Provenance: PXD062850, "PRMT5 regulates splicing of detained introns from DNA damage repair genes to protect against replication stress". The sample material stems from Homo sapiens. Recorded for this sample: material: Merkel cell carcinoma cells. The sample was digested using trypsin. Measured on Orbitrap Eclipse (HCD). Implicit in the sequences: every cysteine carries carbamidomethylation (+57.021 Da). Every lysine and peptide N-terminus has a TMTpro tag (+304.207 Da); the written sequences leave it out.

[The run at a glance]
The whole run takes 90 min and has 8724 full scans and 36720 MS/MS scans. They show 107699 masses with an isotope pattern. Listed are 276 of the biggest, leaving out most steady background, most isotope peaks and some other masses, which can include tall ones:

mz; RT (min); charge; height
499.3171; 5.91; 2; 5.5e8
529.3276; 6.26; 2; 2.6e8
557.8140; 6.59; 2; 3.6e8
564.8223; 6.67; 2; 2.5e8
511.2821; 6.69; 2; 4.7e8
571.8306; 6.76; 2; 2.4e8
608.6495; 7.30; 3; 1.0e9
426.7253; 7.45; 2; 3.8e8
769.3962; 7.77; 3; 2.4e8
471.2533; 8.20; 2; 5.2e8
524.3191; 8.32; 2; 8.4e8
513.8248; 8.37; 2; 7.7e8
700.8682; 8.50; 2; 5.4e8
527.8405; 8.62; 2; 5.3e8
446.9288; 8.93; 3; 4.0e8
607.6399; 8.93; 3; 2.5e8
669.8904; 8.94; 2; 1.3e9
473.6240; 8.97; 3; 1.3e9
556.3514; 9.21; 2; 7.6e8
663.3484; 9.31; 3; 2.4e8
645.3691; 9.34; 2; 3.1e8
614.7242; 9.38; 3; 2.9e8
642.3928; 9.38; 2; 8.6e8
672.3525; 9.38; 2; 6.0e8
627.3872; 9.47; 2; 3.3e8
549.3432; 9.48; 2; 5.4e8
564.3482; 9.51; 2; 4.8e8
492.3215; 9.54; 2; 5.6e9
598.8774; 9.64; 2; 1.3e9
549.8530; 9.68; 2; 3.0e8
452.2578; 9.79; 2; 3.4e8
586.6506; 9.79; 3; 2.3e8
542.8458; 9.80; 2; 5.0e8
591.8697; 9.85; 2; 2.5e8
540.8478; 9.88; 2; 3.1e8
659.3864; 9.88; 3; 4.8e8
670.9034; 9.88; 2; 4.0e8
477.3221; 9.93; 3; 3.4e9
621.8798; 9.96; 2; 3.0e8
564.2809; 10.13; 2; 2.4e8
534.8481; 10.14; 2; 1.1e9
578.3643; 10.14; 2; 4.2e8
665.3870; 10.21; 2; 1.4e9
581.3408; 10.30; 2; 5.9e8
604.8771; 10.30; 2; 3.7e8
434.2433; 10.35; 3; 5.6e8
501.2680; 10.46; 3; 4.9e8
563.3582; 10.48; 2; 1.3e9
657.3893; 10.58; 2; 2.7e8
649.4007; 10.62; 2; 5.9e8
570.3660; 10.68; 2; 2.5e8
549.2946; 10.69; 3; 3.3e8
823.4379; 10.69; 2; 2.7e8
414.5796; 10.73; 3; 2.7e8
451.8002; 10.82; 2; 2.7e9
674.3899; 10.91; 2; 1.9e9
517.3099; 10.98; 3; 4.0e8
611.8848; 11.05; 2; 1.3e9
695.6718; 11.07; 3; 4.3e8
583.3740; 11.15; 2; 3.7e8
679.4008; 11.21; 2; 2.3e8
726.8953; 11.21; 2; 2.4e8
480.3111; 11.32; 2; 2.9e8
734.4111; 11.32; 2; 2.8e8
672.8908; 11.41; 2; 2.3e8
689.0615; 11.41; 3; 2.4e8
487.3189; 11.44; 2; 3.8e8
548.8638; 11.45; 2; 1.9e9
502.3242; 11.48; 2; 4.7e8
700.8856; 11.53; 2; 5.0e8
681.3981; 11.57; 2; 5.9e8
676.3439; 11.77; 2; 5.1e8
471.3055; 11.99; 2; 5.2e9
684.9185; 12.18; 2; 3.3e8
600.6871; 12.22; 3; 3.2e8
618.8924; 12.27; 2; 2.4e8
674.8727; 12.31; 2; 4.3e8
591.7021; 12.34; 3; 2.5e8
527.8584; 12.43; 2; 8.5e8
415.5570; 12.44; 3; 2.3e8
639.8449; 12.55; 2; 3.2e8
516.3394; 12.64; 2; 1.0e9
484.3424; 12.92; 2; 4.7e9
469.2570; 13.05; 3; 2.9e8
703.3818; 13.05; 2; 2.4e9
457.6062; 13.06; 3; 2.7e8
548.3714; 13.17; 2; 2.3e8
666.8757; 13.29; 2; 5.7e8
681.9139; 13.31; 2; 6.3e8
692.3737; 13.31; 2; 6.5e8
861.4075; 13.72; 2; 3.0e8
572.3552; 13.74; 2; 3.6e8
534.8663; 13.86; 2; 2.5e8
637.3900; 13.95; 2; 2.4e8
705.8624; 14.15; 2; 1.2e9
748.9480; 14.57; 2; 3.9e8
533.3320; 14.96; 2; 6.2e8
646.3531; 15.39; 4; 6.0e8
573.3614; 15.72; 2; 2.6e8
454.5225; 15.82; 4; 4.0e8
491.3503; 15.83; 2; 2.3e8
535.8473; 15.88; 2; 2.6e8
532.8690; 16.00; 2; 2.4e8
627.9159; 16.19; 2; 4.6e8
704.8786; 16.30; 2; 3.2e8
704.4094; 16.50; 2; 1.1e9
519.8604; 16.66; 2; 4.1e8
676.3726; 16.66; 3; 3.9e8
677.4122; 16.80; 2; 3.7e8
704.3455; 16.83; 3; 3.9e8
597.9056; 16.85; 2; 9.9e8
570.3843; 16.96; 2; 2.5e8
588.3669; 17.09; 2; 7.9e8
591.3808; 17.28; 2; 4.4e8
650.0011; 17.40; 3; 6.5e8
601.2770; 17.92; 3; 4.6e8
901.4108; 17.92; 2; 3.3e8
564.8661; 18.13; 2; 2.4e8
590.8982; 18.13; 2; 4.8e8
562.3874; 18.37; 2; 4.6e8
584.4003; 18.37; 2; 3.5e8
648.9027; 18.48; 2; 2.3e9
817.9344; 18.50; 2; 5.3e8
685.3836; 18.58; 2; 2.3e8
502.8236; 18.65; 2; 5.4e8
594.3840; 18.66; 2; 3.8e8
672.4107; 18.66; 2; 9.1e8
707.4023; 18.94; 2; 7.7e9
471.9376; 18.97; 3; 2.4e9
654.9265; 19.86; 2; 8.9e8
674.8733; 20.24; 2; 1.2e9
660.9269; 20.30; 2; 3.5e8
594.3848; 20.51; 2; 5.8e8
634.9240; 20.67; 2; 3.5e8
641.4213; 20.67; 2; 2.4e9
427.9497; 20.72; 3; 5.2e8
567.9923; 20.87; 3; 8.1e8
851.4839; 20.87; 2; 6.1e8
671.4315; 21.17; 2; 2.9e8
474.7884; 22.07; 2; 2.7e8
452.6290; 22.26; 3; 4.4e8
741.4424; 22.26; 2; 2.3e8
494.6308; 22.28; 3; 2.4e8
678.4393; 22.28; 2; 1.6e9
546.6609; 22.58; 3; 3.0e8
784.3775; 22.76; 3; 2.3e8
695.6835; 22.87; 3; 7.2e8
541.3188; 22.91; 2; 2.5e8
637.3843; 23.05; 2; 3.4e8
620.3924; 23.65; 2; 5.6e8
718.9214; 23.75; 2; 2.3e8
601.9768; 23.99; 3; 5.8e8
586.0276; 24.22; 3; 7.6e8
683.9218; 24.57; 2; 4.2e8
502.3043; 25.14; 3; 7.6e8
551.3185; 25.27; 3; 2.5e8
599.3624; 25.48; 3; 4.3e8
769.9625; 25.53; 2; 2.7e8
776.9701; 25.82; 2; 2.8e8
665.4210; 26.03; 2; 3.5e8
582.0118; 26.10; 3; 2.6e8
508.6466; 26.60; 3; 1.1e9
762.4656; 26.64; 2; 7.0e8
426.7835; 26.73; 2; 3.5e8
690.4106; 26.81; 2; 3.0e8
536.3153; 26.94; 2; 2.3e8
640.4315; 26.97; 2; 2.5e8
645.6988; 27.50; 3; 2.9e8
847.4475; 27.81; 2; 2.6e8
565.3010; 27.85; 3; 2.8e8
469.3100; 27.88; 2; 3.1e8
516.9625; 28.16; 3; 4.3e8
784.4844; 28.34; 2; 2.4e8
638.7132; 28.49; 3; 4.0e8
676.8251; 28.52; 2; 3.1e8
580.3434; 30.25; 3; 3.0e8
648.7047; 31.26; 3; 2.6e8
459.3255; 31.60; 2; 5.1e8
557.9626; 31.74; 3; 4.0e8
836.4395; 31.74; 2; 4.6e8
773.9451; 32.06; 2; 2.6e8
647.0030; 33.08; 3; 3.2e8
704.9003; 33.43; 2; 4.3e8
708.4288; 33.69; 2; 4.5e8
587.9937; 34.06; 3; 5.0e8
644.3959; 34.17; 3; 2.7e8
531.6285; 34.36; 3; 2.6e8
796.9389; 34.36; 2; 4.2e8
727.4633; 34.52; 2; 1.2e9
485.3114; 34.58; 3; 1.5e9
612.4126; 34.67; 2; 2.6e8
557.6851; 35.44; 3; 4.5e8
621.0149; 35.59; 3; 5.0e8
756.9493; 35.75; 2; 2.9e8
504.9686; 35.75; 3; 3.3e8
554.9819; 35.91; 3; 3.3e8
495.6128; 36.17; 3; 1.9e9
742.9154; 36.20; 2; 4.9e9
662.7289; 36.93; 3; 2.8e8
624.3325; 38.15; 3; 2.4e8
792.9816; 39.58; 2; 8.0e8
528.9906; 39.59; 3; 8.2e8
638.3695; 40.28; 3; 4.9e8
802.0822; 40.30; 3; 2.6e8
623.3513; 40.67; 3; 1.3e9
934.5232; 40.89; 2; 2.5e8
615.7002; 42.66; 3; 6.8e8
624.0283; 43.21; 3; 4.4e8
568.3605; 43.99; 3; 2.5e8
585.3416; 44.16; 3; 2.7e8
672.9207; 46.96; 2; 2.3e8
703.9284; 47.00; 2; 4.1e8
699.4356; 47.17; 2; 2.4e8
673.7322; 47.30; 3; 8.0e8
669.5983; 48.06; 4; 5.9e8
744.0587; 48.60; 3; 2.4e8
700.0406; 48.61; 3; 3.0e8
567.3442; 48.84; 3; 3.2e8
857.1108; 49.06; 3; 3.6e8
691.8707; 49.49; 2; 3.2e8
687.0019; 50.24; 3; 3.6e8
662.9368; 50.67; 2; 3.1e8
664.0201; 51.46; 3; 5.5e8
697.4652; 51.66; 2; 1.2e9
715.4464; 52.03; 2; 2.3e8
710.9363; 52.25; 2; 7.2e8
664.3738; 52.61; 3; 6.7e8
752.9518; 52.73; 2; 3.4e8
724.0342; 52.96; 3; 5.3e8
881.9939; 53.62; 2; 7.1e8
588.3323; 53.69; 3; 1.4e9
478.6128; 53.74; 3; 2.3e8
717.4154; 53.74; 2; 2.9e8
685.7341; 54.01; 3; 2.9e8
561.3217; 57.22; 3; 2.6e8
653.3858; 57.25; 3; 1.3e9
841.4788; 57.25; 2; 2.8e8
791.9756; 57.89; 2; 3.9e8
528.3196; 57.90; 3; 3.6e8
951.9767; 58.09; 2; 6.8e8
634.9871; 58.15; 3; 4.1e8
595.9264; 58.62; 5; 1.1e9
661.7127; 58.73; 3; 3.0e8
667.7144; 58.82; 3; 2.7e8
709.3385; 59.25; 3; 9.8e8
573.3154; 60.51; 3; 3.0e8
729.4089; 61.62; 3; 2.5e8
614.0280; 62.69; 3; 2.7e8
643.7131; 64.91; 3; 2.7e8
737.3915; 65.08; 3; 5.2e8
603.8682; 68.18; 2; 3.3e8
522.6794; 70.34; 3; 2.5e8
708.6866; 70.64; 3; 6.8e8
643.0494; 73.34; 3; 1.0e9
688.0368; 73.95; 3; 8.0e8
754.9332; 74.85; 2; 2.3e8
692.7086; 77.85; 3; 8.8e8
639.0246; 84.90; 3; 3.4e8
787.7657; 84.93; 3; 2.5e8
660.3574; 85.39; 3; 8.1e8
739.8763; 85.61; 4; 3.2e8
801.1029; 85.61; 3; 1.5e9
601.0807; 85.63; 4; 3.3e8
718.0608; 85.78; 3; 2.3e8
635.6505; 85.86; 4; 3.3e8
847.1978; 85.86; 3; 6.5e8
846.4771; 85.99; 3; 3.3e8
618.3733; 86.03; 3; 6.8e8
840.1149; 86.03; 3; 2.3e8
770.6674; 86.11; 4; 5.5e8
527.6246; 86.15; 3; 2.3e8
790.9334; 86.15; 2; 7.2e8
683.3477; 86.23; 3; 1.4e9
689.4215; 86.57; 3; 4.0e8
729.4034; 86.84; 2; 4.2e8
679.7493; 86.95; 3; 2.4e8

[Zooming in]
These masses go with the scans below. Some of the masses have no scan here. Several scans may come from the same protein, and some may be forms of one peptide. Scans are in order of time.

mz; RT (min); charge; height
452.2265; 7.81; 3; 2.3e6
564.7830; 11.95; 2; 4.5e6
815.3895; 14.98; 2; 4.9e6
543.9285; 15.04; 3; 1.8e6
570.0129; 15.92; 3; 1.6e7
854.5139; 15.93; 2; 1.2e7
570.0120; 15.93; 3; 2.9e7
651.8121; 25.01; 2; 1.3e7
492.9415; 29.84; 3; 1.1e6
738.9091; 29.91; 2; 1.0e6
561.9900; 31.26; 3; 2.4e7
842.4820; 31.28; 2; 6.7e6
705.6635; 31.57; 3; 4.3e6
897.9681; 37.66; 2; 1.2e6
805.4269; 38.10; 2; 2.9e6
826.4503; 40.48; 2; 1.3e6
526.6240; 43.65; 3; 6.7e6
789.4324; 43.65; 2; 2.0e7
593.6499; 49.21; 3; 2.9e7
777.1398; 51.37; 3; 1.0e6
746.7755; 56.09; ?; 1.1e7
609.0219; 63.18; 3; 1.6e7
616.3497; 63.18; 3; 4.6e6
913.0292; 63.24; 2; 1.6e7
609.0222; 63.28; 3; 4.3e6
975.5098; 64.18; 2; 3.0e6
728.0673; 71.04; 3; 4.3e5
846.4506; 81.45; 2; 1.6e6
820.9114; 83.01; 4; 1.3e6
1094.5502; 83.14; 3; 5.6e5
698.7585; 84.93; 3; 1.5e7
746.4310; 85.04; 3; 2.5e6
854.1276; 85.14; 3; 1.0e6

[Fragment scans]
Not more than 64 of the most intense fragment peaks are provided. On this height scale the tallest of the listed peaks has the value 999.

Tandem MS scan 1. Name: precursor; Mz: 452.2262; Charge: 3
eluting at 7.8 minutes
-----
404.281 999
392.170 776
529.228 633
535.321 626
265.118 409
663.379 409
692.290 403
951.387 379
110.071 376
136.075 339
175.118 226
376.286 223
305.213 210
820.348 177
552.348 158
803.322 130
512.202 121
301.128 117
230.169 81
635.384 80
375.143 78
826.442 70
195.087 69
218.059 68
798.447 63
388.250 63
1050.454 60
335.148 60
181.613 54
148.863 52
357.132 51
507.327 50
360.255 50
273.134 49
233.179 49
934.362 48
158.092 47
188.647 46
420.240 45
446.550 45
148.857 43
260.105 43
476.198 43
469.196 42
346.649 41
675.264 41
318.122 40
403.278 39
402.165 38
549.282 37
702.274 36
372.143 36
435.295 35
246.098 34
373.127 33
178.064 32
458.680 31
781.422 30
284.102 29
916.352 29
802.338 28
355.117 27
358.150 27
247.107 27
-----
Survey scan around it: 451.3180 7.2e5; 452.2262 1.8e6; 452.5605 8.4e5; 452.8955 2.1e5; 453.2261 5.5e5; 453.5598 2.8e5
Peak labels:
175.118: y1 +R
335.148: y2 +C
392.170: y3 +G
529.228: y4 +H
265.118: y4^2
692.290: y5 +Y
346.649: y5^2
820.348: y6 +Q
951.387: y7 +M
476.198: y7^2
404.281: b1 +V
535.321: b2 +M
663.379: b3 +Q
826.442: b4 +Y
158.092: y1-17
318.122: y2-17
375.143: y3-17
512.202: y4-17
675.264: y5-17
803.322: y6-17
402.165: y6-17^2
934.362: y7-17
376.286: a1
507.327: a2
635.384: a3
798.447: a4
446.550: prec-17^3
195.087: int(HG)
218.059: int(GC)
260.105: int(MQ)
273.134: int(YH-28)
301.128: int(YH)
355.117: int(HGC)
358.150: int(YHG)
110.071: H immonium
136.075: Y immonium
305.213: cleaved tag
Top candidate: VMQYHGCR (prob. 99%)

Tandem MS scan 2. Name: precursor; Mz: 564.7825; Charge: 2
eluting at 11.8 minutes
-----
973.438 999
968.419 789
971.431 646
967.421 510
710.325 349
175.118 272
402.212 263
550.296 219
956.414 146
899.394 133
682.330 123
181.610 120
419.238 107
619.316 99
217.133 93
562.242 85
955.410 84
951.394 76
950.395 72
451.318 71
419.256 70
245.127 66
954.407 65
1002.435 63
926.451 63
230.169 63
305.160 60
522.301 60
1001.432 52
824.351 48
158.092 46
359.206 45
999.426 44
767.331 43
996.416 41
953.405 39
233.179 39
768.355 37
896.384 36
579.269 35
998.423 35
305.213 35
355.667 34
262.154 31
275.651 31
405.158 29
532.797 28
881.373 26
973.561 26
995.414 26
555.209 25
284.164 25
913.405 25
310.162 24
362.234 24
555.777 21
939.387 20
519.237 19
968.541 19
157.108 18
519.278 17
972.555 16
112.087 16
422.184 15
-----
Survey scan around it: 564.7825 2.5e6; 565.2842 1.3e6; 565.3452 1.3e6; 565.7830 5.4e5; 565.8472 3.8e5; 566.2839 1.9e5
Peak labels:
175.118: y1 +R
419.238: y3 +PF
579.269: y4 +C
767.331: y6 +GM
362.234: b1 +G
419.256: b2 +G
550.296: b3 +M
710.325: b4 +C
157.108: y1-18
158.092: y1-17
305.160: y2-17
402.212: y3-17
562.242: y4-17
522.301: a3
682.330: a4
555.777: prec-18^2
405.158: int(CPF)
112.087: R-17 immonium
305.213: cleaved tag
Top candidate: GGMCPFR (prob. 99%)

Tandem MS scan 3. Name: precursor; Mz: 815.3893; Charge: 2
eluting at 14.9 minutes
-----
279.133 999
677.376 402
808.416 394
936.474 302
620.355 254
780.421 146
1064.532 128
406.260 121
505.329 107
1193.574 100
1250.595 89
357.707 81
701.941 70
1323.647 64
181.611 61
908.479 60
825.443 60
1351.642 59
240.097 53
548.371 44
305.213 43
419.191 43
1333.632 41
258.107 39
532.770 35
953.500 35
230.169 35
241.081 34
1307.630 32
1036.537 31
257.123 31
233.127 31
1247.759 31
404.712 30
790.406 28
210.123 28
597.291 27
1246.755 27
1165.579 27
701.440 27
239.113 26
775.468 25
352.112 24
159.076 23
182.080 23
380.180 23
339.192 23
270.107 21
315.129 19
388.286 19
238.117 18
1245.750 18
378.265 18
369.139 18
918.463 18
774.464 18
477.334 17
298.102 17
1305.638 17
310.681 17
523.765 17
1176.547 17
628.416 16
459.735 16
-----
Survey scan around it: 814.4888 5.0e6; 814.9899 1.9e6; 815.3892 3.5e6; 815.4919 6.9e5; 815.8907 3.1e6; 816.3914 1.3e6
Peak labels:
182.080: y1 +Y
279.133: y2 +P
380.180: y3 +T
406.260: b1 +T
505.329: b2 +V
620.355: b3 +D
677.376: b4 +G
808.416: b5 +M
936.474: b6 +Q
1064.532: b7 +Q
1193.574: b8 +E
1250.595: b9 +G
1351.642: b10 +T
419.191: y4-18
790.406: b5-18
918.463: b6-18
1176.547: b8-17
1333.632: b10-18
378.265: a1
477.334: a2
780.421: a5
908.479: a6
1036.537: a7
1165.579: a8
1323.647: a10
159.076: int(GT)
240.097: int(QE-18)
257.123: int(QQ)
258.107: int(QE)
315.129: int(QEG)
305.213: cleaved tag
Top candidate: TVDGMQQEGTPY (prob. 99%)

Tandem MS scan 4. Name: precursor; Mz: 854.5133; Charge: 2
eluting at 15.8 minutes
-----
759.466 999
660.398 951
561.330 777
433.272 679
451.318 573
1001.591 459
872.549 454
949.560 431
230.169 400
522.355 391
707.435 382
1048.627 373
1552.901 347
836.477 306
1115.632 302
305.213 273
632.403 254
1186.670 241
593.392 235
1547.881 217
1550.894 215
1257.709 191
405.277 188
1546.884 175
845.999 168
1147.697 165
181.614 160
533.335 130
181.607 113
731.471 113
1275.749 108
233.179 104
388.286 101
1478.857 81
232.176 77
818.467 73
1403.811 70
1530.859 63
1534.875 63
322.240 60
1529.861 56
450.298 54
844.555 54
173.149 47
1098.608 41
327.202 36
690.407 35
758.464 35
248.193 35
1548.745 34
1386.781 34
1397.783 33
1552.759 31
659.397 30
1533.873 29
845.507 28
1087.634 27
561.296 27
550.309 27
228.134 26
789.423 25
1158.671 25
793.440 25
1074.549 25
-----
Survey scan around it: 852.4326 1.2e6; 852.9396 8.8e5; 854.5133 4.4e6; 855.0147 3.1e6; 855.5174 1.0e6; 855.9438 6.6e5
Peak labels:
451.318: y1 +K
522.355: y2 +A
593.392: y3 +A
707.435: y4 +N
836.477: y5 +E
949.560: y6 +L
1048.627: y7 +V
1147.697: y8 +V
1275.749: y9 +Q
433.272: b1 +Q
561.330: b2 +Q
660.398: b3 +V
759.466: b4 +V
872.549: b5 +L
1001.591: b6 +E
1115.632: b7 +N
1186.670: b8 +A
1257.709: b9 +A
690.407: y4-17
818.467: y5-18
1098.608: b7-17
405.277: a1
533.335: a2
632.403: a3
731.471: a4
844.555: a5
1087.634: a7
1158.671: a8
845.507: prec-18^2
845.999: prec-17^2
228.134: int(QV)
327.202: int(QVV)
305.213: cleaved tag
Top candidate: QQVVLENAAK (prob. 99%)

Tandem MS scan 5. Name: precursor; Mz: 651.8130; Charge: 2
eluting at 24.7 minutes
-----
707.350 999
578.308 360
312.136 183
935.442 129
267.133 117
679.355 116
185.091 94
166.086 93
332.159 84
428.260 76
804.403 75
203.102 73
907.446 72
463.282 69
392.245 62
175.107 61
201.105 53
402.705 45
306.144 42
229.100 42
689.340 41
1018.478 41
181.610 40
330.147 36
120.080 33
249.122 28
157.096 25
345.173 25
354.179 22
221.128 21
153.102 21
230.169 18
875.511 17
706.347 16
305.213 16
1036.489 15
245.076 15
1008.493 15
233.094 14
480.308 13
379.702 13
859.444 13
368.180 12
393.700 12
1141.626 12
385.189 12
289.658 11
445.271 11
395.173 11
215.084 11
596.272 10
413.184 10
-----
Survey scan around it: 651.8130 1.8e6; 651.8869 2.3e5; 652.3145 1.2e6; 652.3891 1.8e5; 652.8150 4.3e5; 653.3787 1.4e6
Peak labels:
166.086: y1 +F
267.133: y2 +T
368.180: y3 +T
596.272: y5 +PM
392.245: b1 +S
463.282: b2 +A
578.308: b3 +D
707.350: b4 +E
804.403: b5 +P
935.442: b6 +M
1036.489: b7 +T
249.122: y2-18
445.271: b2-18
689.340: b4-18
1018.478: b7-18
679.355: a4
907.446: a6
1008.493: a7
175.107: int(TT-28)
185.091: int(TT-18)
201.105: int(PM-28)
203.102: int(TT)
215.084: int(MT-18)
229.100: int(PM)
233.094: int(MT)
245.076: int(DE)
312.136: int(PMT-18)
330.147: int(PMT)
120.080: F immonium
305.213: cleaved tag
Top candidate: SADEPMTTF (prob. 99%)

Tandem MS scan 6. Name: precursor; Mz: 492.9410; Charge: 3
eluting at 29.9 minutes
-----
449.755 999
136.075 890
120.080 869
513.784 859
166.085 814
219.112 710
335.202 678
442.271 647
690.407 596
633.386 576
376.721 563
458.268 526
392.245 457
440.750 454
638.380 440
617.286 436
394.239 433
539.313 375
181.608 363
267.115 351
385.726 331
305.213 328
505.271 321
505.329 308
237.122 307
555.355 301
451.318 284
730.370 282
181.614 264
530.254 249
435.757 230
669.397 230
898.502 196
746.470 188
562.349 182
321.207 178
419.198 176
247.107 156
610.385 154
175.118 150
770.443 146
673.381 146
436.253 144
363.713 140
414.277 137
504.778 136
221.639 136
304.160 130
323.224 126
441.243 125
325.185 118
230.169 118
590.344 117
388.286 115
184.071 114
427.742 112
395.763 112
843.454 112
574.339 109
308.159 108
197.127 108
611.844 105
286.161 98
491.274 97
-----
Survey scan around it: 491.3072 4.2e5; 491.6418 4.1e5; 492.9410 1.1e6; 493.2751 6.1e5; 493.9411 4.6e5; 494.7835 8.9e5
Peak labels:
166.085: y1 +F
237.122: y2 +A
308.159: y8^3
442.271: b1 +H
221.639: b1^2
555.355: b2 +L
669.397: b3 +N
335.202: b3^2
770.443: b4 +T
385.726: b4^2
898.502: b5 +Q
449.755: b5^2
513.784: b6^2 +Q
219.112: y2-18
376.721: b4-18^2
440.750: b5-18^2
441.243: b5-17^2
504.778: b6-18^2
505.271: b6-17^2
611.844: b8-18^2
414.277: a1
120.080: F immonium
305.213: cleaved tag
Top candidate: HLNTQQLTAF (prob. 99%)

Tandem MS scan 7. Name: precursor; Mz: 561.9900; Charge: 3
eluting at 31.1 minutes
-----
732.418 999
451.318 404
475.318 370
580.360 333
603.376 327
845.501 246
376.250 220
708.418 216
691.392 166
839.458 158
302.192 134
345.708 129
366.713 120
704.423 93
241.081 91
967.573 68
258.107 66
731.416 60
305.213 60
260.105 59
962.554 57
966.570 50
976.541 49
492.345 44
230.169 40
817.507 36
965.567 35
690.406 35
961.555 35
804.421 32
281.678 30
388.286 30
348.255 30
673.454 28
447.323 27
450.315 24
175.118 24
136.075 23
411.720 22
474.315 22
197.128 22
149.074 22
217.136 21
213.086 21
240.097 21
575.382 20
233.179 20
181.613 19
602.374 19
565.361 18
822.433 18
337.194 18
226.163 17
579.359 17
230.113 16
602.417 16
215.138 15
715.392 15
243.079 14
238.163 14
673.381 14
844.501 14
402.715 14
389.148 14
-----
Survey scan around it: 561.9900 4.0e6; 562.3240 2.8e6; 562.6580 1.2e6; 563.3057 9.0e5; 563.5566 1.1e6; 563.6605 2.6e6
Peak labels:
451.318: y1 +K
226.163: y1^2
580.360: y2 +E
708.418: y3 +Q
839.458: y4 +M
376.250: b1 +A
475.318: b2 +V
603.376: b3 +Q
732.418: b4 +E
845.501: b5 +I
976.541: b6 +M
281.678: y2-18^2
690.406: y3-18
691.392: y3-17
345.708: y3-18^2
822.433: y4-17
411.720: y4-17^2
715.392: b4-17
348.255: a1
447.323: a2
575.382: a3
704.423: a4
817.507: a5
230.113: int(QE-28)
240.097: int(QE-18)
258.107: int(QE)
260.105: int(MQ)
389.148: int(MQE)
305.213: cleaved tag
Top candidate: AVQEIMQEK (prob. 99%)

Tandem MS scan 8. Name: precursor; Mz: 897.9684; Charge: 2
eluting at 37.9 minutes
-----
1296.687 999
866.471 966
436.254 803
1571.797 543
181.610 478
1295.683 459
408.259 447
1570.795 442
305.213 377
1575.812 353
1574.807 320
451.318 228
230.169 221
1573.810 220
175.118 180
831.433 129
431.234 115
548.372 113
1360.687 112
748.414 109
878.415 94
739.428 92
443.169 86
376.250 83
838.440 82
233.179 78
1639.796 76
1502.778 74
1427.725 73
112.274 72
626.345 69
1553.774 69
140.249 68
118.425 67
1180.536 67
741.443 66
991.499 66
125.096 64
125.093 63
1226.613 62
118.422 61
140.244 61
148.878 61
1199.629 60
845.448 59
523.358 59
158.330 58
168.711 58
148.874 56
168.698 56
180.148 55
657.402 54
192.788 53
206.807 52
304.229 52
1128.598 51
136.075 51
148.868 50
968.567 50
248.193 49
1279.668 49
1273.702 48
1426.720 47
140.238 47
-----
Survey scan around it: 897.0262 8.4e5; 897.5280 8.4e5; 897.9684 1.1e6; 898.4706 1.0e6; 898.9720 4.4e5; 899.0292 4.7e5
Peak labels:
175.118: y1 +R
431.234: y4 +GAQ
657.402: y6 +LL
436.254: b1 +M
878.415: b5
991.499: b6 +I
1295.683: y12-64
408.259: a1
305.213: cleaved tag
Top candidate: MPACNIM(+15.99)LLGAQR (prob. 99%)

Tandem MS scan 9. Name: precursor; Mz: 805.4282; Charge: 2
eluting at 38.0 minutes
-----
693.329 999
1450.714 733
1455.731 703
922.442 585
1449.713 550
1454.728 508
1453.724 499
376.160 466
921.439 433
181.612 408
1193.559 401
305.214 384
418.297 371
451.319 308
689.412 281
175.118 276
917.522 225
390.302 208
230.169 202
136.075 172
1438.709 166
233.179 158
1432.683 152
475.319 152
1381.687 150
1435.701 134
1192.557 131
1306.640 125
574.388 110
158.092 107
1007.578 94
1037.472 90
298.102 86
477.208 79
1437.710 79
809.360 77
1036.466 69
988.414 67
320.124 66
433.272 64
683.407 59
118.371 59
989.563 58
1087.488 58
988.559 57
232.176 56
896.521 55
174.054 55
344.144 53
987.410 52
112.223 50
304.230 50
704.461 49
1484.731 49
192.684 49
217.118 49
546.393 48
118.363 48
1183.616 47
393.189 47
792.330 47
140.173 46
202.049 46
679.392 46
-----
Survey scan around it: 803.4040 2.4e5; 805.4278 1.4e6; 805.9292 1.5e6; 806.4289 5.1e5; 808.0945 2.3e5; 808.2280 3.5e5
Peak labels:
175.118: y1 +R
393.189: y2 +W(+31.99)
693.329: y5 +AQT
921.439: y7 +LD
1036.466: y8 +D
1192.557: y10 +GV
418.297: b1 +L
475.319: b2 +G
574.388: b3 +V
689.412: b4 +D
917.522: b6 +LD
988.559: b7 +A
158.092: y1-17
376.160: y2-17
477.208: y3-17
390.302: a1
546.393: a3
344.144: int(DLD)
305.214: cleaved tag
989.563: b7 iso1
1037.472: y8 iso1
Top candidate: LGVDLDAQTW(+31.99)R (prob. 90%)

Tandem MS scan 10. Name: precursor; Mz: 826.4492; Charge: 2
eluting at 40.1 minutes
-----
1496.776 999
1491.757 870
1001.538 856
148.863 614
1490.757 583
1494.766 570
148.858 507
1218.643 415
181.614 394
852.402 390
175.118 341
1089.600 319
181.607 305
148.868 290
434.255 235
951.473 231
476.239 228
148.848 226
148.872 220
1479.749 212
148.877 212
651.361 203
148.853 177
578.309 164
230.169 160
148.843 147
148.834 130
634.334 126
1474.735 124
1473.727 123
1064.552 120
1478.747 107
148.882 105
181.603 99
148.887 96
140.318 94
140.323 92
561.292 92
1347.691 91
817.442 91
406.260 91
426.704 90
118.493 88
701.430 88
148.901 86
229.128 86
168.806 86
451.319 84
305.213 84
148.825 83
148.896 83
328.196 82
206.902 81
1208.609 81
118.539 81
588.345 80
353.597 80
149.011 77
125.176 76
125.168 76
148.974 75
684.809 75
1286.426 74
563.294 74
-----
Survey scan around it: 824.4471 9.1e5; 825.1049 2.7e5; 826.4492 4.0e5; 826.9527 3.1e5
Peak labels:
175.118: y1 +R
588.345: y6
701.430: y7 +I
1089.600: y10 +AW(+31.99)V
1218.643: y11 +E
434.255: b1 +E
563.294: b2 +E
634.334: b3 +A
852.402: b4 +W(+31.99)
951.473: b5 +V
1064.552: b6 +I
1208.609: b8 +GS
229.128: y2-17
328.196: y3-17
1001.538: y9-17
406.260: a1
817.442: prec-18^2
305.213: cleaved tag
Top candidate: EEAW(+31.99)VIGSVVAR (prob. 90%)

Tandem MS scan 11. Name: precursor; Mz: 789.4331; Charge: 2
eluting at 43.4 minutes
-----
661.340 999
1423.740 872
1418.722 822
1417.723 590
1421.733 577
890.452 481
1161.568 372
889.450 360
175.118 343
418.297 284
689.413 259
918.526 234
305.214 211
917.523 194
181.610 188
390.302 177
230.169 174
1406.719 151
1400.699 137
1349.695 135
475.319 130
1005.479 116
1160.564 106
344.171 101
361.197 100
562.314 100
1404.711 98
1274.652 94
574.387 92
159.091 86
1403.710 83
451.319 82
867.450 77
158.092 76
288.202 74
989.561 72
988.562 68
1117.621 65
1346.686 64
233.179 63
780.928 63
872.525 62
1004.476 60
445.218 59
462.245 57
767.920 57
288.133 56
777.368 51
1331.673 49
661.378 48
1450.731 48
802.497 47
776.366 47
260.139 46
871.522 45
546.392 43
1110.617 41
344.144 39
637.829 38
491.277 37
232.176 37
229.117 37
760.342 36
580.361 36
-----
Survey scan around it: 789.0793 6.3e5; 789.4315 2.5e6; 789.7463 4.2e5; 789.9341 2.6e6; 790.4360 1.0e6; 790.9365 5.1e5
Against scan 9, this peptide measures about 31.99 Da lighter. Recurring here: scan 9's b1, b2, b3, b4, b6, b7 and y1. Moved by the same mass: scan 9's y2 to 361.197, y5 to 661.340, y7 to 889.450, y8 to 1004.476, y10 to 1160.564.
Peak labels:
175.118: y1 +R
361.197: y2 +W
462.245: y3 +T
661.340: y5 +AQ
776.366: y6 +D
889.450: y7 +L
1004.476: y8 +D
1160.564: y10 +GV
418.297: b1 +L
475.319: b2 +G
574.387: b3 +V
689.413: b4 +D
802.497: b5 +L
917.523: b6 +D
988.562: b7 +A
158.092: y1-17
344.171: y2-17
445.218: y3-17
390.302: a1
546.392: a3
344.144: int(DLD)
159.091: W immonium
305.214: cleaved tag
989.561: b7 iso1
Top candidate: LGVDLDAQTWR (prob. 99%)

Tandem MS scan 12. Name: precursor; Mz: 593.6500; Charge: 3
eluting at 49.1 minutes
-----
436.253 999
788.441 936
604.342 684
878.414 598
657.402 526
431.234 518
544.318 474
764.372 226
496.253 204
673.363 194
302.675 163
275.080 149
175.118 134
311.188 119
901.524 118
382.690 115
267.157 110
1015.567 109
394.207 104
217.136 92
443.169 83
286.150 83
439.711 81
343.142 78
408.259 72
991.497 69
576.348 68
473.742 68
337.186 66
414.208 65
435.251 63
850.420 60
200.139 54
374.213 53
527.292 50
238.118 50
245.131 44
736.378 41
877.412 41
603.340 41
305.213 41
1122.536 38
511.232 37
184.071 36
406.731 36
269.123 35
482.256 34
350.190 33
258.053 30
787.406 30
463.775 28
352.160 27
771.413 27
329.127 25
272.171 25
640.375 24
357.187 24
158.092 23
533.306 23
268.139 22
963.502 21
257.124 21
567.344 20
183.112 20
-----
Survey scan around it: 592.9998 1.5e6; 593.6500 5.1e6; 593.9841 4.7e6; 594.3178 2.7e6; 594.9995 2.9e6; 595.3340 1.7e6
Compared with scan 8, this peptide measures about 15.99 Da lighter. Recurring here: that scan's b1, b5, b6, y1, y4 and y6.
Peak labels:
175.118: y1 +R
374.213: y3 +AQ
431.234: y4 +G
544.318: y5 +L
657.402: y6 +L
788.441: y7 +M
901.524: y8 +I
1015.567: y9 +N
436.253: b1 +M
533.306: b2 +P
604.342: b3 +A
764.372: b4 +C
878.414: b5 +N
991.497: b6 +I
1122.536: b7 +M
158.092: y1-17
286.150: y2-17
357.187: y3-17
414.208: y4-17
527.292: y5-17
640.375: y6-17
771.413: y7-17
408.259: a1
576.348: a3
736.378: a4
850.420: a5
963.502: a6
217.136: int(IM-28)
245.131: int(IM)
257.124: int(GAQ)
275.080: int(CN)
329.127: int(PAC)
443.169: int(PACN)
305.213: cleaved tag
Top candidate: MPACNIMLLGAQR (prob. 99%)

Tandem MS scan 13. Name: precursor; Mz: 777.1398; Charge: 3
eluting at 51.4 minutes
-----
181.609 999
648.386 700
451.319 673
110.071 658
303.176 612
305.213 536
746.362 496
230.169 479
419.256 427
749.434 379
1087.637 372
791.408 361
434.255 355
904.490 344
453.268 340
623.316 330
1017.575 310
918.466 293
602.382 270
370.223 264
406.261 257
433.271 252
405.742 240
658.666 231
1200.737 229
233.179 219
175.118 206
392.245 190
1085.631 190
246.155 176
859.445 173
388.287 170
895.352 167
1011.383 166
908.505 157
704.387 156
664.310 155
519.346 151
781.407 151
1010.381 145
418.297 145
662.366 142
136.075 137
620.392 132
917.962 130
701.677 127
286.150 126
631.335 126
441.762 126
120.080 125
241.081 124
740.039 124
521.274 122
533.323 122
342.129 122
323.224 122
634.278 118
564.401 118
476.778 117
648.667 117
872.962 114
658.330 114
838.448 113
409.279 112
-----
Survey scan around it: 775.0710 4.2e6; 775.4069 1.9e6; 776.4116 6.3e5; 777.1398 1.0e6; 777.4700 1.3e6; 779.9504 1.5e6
Peak labels: no ion series assigned
Top candidate: no reliable match

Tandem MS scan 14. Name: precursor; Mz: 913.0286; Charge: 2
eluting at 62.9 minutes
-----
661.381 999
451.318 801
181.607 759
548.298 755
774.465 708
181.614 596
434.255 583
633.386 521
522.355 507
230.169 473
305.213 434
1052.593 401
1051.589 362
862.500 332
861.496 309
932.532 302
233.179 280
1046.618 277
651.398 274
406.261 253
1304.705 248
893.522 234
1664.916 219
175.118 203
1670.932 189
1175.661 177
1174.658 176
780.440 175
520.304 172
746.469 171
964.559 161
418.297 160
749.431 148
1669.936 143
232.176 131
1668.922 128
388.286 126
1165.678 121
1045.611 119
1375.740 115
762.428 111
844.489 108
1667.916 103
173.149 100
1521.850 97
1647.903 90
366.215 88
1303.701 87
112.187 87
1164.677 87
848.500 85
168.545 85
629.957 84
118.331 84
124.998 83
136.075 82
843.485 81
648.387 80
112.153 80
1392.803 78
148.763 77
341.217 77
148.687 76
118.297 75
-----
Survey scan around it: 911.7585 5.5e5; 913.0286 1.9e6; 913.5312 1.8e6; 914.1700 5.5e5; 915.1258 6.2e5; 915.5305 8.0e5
Peak labels:
451.318: y1 +K
522.355: y2 +A
651.398: y3 +E
780.440: y4 +E
893.522: y5 +L
964.559: y6 +A
1051.589: y7 +S
1164.677: y8 +I
434.255: b1 +E
548.298: b2 +N
661.381: b3 +L
774.465: b4 +I
861.496: b5 +S
932.532: b6 +A
1045.611: b7 +L
1174.658: b8 +E
1303.701: b9 +E
762.428: y4-18
843.485: b5-18
406.261: a1
520.304: a2
633.386: a3
746.469: a4
341.217: int(NLI)
305.213: cleaved tag
862.500: b5 iso1
1052.593: y7 iso1
1165.678: y8 iso1
1175.661: b8 iso1
Top candidate: ENLISALEEAK (prob. 99%)

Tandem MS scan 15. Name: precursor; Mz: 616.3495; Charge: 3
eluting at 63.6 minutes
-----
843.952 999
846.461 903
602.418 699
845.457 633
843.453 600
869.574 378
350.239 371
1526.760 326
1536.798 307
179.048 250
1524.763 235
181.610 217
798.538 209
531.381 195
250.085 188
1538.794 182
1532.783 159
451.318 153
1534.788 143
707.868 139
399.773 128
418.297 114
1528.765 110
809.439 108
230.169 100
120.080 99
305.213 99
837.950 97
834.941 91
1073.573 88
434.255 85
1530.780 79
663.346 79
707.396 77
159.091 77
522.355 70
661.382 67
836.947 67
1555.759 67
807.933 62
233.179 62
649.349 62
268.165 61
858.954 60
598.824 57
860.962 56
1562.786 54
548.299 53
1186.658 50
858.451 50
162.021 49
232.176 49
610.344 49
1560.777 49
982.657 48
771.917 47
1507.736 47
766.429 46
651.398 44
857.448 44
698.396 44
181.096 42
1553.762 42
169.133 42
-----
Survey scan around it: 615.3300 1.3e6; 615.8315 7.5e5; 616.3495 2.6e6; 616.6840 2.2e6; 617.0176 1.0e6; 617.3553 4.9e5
Peak labels:
451.318: y1 +K
522.355: y2 +A
651.398: y3 +E
1073.573: y7
1186.658: y8 +I
707.396: y10^2 +NL
434.255: b1 +E
548.299: b2 +N
661.382: b3 +L
698.396: y10-18^2
610.344: prec-18^3
305.213: cleaved tag
Top candidate: ENLISALEEAK + a sodium ion in place of a proton (+21.982 Da) (site open) (prob. 40%) or something else (prob. 60%)

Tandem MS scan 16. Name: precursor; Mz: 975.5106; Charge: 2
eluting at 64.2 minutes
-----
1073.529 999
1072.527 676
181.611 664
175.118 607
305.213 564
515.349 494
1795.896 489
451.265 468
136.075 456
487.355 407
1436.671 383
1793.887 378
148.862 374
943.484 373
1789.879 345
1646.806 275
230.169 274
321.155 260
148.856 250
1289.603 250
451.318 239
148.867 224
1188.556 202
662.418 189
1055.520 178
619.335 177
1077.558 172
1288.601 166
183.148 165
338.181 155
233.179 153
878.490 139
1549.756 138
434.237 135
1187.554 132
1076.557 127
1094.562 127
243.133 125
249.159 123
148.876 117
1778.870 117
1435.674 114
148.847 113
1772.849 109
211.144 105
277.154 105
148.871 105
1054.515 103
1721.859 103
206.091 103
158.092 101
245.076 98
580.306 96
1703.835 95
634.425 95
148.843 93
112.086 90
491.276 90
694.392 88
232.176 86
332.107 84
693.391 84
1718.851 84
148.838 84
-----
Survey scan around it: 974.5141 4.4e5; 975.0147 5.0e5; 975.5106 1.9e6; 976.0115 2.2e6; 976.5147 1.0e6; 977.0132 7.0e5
Peak labels:
175.118: y1 +R
338.181: y2 +Y
451.265: y3 +L
580.306: y4 +E
693.391: y5 +L
943.484: y7 +SY
1072.527: y8 +E
1187.554: y9 +D
1288.601: y10 +T
1435.674: y11 +F
515.349: b2 +PI
662.418: b3 +F
878.490: b5 +TD
1094.562: b7 +ES
158.092: y1-17
321.155: y2-17
434.237: y3-17
1054.515: y8-18
1076.557: b7-18
487.355: a2
634.425: a3
332.107: int(DES)
112.086: R-17 immonium
136.075: Y immonium
305.213: cleaved tag
1289.603: y10 iso1
Top candidate: PIFTDESYLELYR (prob. 99%)

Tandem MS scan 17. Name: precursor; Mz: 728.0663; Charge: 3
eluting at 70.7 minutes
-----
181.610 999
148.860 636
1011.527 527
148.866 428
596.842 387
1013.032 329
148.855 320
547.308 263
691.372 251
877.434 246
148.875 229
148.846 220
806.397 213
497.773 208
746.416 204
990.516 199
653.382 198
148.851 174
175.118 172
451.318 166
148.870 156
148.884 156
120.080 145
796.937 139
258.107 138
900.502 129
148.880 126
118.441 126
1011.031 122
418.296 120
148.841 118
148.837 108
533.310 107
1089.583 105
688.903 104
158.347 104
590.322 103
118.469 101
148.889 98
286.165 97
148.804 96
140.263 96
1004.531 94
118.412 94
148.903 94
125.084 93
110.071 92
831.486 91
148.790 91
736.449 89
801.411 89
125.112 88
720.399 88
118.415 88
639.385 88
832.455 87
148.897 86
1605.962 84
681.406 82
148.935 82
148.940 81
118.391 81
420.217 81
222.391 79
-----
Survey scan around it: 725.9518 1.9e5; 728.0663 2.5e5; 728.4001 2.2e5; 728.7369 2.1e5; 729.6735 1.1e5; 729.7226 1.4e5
Peak labels:
175.118: y1 +R
420.217: y4 +TSG
590.322: y6 +AV
691.372: y7 +T
806.397: y8 +D
877.434: y9 +A
990.516: y10 +L
1089.583: y11 +V
497.773: b5^2
547.308: b6^2 +V
596.842: b7^2 +V
653.382: b8^2 +L
688.903: b9^2 +A
746.416: b10^2 +D
796.937: b11^2 +T
832.455: b12^2 +A
1004.531: b16^2
720.399: b3-17
120.080: F immonium
Top candidate: FREWAVVLADTAVTSGR (prob. 99%)

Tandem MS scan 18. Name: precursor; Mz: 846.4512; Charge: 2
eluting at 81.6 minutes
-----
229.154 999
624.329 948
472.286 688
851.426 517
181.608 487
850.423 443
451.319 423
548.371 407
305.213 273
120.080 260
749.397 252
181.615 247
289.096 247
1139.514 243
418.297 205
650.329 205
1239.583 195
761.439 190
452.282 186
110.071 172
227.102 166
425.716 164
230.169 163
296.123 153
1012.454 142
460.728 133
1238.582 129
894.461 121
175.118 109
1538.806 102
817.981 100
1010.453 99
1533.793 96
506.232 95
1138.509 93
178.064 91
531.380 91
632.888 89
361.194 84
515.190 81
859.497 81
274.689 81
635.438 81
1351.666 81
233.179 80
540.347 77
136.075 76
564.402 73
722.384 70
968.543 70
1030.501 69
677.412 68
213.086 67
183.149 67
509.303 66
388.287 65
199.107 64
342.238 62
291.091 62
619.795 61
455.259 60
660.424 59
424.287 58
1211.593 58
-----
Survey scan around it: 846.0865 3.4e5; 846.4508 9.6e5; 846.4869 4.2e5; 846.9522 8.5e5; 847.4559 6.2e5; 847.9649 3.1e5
Peak labels:
229.154: y2 +PL
342.238: y3 +L
452.282: b1 +F
509.303: b2 +G
624.329: b3 +D
850.423: b5 +PE
1010.453: b6 +C
1138.509: b7 +Q
424.287: a1
515.190: int(PECQ)
120.080: F immonium
305.213: cleaved tag
Top candidate: FGDPECQVILPL (prob. 99%)

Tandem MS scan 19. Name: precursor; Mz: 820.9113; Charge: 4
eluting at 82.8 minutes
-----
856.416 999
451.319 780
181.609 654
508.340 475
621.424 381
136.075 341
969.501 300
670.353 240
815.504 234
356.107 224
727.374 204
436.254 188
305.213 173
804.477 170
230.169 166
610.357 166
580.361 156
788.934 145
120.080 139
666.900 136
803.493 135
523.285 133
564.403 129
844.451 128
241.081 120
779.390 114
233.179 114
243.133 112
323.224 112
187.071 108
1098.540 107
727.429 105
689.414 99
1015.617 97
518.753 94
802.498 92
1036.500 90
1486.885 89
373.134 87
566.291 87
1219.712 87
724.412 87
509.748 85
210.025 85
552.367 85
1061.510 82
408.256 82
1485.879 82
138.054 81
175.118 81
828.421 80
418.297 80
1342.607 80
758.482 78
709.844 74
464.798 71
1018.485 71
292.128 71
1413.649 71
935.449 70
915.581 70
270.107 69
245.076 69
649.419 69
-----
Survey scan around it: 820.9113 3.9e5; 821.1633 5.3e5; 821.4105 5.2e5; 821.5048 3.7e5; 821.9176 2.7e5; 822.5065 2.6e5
Peak labels:
451.319: y1 +K
508.340: y2 +G
621.424: y3 +L
758.482: y4 +H
815.504: y5 +G
408.256: y5^2
464.798: y6^2 +L
1015.617: y7 +S
1219.712: y9 +GF
610.357: y9^2
666.900: y10^2 +L
724.412: y11^2 +D
788.934: y12^2 +E
436.254: b1 +M
523.285: b2 +S
670.353: b3 +F
727.374: b4 +G
856.416: b5 +E
969.501: b6 +I
1098.540: b7 +E
1342.607: b9 +ED
1413.649: b10 +A
844.451: y13-17^2
828.421: a5
187.071: int(GE)
243.133: int(EI)
245.076: int(ED)
292.128: int(YQ)
373.134: int(QED)
120.080: F immonium
136.075: Y immonium
305.213: cleaved tag
Top candidate: MSFGEIEEDAYQEDLGFSLGHLGK (prob. 99%)

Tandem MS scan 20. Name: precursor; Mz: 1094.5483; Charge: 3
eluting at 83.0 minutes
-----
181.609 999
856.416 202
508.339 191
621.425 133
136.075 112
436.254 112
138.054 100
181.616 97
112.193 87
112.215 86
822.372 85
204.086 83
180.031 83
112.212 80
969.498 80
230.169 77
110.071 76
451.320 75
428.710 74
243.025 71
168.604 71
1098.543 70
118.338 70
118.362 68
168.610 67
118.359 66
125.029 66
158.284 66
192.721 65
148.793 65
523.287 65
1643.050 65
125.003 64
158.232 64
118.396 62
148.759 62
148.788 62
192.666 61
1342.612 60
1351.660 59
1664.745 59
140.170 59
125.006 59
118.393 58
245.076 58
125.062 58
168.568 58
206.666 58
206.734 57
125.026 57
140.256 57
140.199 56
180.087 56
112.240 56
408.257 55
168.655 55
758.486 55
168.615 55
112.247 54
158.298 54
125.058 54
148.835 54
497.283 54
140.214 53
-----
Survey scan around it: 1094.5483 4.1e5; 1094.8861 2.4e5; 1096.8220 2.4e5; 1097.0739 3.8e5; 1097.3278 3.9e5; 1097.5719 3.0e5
Peak labels:
451.320: y1 +K
508.339: y2 +G
621.425: y3 +L
758.486: y4 +H
408.257: y5^2 +G
436.254: b1 +M
523.287: b2 +S
856.416: b5 +FGE
969.498: b6 +I
1098.543: b7 +E
1342.612: b9 +ED
110.071: H immonium
136.075: Y immonium
Top candidate: MSFGEIEEDAYQEDLGFSLGHLGK picked at isotope +1 (prob. 90%)

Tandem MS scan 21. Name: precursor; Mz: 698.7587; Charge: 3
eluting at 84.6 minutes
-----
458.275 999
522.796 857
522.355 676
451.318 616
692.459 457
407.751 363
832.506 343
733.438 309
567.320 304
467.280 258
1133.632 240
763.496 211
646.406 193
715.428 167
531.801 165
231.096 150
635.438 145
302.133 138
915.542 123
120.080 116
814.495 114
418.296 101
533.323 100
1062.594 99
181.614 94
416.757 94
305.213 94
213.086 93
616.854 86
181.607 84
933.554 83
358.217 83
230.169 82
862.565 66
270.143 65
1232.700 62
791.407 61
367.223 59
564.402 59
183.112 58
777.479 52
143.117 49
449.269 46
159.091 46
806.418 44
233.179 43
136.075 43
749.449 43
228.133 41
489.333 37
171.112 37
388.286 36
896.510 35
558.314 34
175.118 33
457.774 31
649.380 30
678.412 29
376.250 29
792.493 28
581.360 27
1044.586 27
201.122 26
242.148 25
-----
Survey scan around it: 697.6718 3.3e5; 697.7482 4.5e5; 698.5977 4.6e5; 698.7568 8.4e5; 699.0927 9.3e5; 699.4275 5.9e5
Peak labels:
451.318: y1 +K
522.355: y2 +A
635.438: y3 +I
692.459: y4 +G
763.496: y5 +A
862.565: y6 +V
581.360: y9^2 +EAV
418.296: b1 +L
533.323: b2 +D
646.406: b3 +L
733.438: b4 +S
832.506: b5 +V
933.554: b6 +T
1062.594: b7 +E
1133.632: b8 +A
1232.700: b9 +V
715.428: b4-18
814.495: b5-18
915.542: b6-18
1044.586: b7-18
143.117: int(AV-28)
171.112: int(AV)
183.112: int(LS-18)
201.122: int(LS)
213.086: int(TE-18)
228.133: int(VAG)
231.096: int(TE)
242.148: int(AGI)
302.133: int(TEA)
305.213: cleaved tag
Top candidate: LDLSVTEAVVAGIAK (prob. 99%)

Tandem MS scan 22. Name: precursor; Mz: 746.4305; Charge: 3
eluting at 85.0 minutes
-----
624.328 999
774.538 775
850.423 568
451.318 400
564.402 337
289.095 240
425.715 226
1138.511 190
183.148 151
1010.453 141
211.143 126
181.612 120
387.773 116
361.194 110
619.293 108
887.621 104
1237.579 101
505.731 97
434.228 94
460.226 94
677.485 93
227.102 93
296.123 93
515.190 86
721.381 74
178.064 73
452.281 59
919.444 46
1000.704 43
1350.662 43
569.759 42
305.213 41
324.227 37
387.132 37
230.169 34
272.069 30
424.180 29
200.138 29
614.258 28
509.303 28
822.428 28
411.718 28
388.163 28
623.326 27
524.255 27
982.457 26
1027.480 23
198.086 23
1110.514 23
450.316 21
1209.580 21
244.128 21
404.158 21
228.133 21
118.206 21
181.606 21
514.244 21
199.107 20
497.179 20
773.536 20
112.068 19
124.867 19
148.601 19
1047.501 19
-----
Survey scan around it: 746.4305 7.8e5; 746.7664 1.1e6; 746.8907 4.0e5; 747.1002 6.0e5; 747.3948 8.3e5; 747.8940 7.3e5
Relative to scan 18, the neutral mass is about 545.38 Da heavier. Recurring here: that scan's b1, b2, b3, b5, b6 and b7. Moved by the same mass: scan 18's y2 to 774.538 (y4 here), y3 to 887.621 (y5 here).
Peak labels:
451.318: y1 +K
564.402: y2 +L
677.485: y3 +L
774.538: y4 +P
387.773: y4^2
887.621: y5 +L
1000.704: y6 +I
452.281: b1 +F
509.303: b2 +G
624.328: b3 +D
721.381: b4 +P
850.423: b5 +E
1010.453: b6 +C
1138.511: b7 +Q
1237.579: b8 +V
1350.662: b9 +I
822.428: a5
982.457: a6
1110.514: a7
1209.580: a8
183.148: int(LP-28)
199.107: int(PE-28)
200.138: int(QV-28)
211.143: int(LP)
227.102: int(PE)
228.133: int(QV)
289.095: int(CQ)
324.227: int(ILP)
387.132: int(PEC)
388.163: int(CQV)
515.190: int(PECQ)
614.258: int(PECQV)
305.213: cleaved tag
Top candidate: FGDPECQVILPLLK (prob. 99%)

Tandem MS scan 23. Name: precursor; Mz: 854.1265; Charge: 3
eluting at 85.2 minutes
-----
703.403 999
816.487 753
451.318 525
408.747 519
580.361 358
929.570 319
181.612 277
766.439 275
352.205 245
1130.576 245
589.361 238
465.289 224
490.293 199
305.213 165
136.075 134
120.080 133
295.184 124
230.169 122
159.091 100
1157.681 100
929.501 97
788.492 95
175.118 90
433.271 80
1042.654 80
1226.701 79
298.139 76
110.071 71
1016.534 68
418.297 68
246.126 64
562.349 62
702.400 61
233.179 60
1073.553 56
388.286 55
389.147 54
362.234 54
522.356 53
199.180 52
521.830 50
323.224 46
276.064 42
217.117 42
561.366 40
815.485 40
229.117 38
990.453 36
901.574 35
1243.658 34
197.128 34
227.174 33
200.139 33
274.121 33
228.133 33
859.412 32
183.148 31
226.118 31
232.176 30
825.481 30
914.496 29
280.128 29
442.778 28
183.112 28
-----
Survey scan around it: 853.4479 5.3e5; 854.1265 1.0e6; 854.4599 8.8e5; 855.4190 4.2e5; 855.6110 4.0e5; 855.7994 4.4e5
Peak labels:
451.318: y1 +K
580.361: y2 +E
766.439: y3 +W
929.501: y4 +Y
1016.534: y5 +S
1073.553: y6 +G
1130.576: y7 +G
1243.658: y8 +I
362.234: b1 +G
433.271: b2 +A
490.293: b3 +G
589.361: b4 +V
703.403: b5 +N
816.487: b6 +L
929.570: b7 +I
1042.654: b8 +L
1157.681: b9 +D
562.349: y2-18
561.366: a4
788.492: a6
901.574: a7
199.180: int(LI-28)
200.139: int(NL-28)
227.174: int(LI)
228.133: int(NL)
229.117: int(LD)
246.126: int(CI-28)
274.121: int(CI)
276.064: int(DC)
389.147: int(LDC)
136.075: Y immonium
159.091: W immonium
305.213: cleaved tag
Top candidate: GAGVNLILDCIGGSYWEK (prob. 99%)

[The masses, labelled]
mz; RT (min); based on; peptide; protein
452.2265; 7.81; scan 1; VMQYHGCR; EXOSC10
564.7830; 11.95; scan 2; GGMCPFR; CPSF4
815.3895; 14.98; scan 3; TVDGMQQEGTPY; GART
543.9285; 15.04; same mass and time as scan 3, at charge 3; TVDGMQQEGTPY; GART
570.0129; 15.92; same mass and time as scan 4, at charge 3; QQVVLENAAK; EXOSC10
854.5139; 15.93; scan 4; QQVVLENAAK; EXOSC10
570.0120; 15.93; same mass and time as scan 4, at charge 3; QQVVLENAAK; EXOSC10
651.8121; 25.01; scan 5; SADEPMTTF; TCEA1 (or a close relative)
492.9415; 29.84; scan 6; HLNTQQLTAF; EXOSC10
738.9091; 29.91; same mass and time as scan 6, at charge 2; HLNTQQLTAF; EXOSC10
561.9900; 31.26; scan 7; AVQEIMQEK; GART
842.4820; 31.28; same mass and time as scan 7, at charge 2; AVQEIMQEK; GART
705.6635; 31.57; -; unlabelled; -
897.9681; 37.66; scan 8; MPACNIM(+15.99)LLGAQR; PRPF31
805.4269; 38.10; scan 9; LGVDLDAQTW(+31.99)R; GART
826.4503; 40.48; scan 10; EEAW(+31.99)VIGSVVAR; GART
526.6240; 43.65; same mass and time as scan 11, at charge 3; LGVDLDAQTWR; GART
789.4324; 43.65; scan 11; LGVDLDAQTWR; GART
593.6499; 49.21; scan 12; MPACNIMLLGAQR; PRPF31
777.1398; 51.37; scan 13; unlabelled; -
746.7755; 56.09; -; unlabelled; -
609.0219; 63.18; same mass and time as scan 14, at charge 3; ENLISALEEAK; GART
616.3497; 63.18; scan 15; ENLISALEEAK + a sodium ion in place of a proton (+21.982 Da) (site open) (only a guess); GART, if the peptide is right
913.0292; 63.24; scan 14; ENLISALEEAK; GART
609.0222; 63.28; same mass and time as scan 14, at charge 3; ENLISALEEAK; GART
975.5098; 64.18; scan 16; PIFTDESYLELYR; EXOSC10
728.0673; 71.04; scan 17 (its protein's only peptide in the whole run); FREWAVVLADTAVTSGR; SPRYD4 (rests on one peptide)
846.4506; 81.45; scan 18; FGDPECQVILPL; GART
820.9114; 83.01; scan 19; MSFGEIEEDAYQEDLGFSLGHLGK; PRPF31
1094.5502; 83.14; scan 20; MSFGEIEEDAYQEDLGFSLGHLGK picked at isotope +1; PRPF31
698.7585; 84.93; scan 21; LDLSVTEAVVAGIAK; GART
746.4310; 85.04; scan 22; FGDPECQVILPLLK; GART
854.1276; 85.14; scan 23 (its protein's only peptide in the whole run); GAGVNLILDCIGGSYWEK; TP53I3 (rests on one peptide)

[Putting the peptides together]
- Scans 1, 4, 6 and 16: 4 peptides of Exosome complex component 10 (EXOSC10, Q01780). These scans cover residues 87-94, 484-496, 501-510 and 769-778 of its 885 residues.
- Scans 3, 7, 9, 10, 11, 14, 18, 21 and 22: 8 peptides of Trifunctional purine biosynthetic protein adenosine-3 (GART, P22102). These scans cover residues 170-178, 258-269, 293-306, 394-404, 543-557, 698-708 and 758-769 of its 1010 residues. Scan 15 may belong here too.
- Scans 8, 12, 19 and 20: 2 peptides of U4/U6 small nuclear ribonucleoprotein Prp31 (PRPF31, Q8WWY3). These scans cover residues 244-256 and 378-401 of its 499 residues.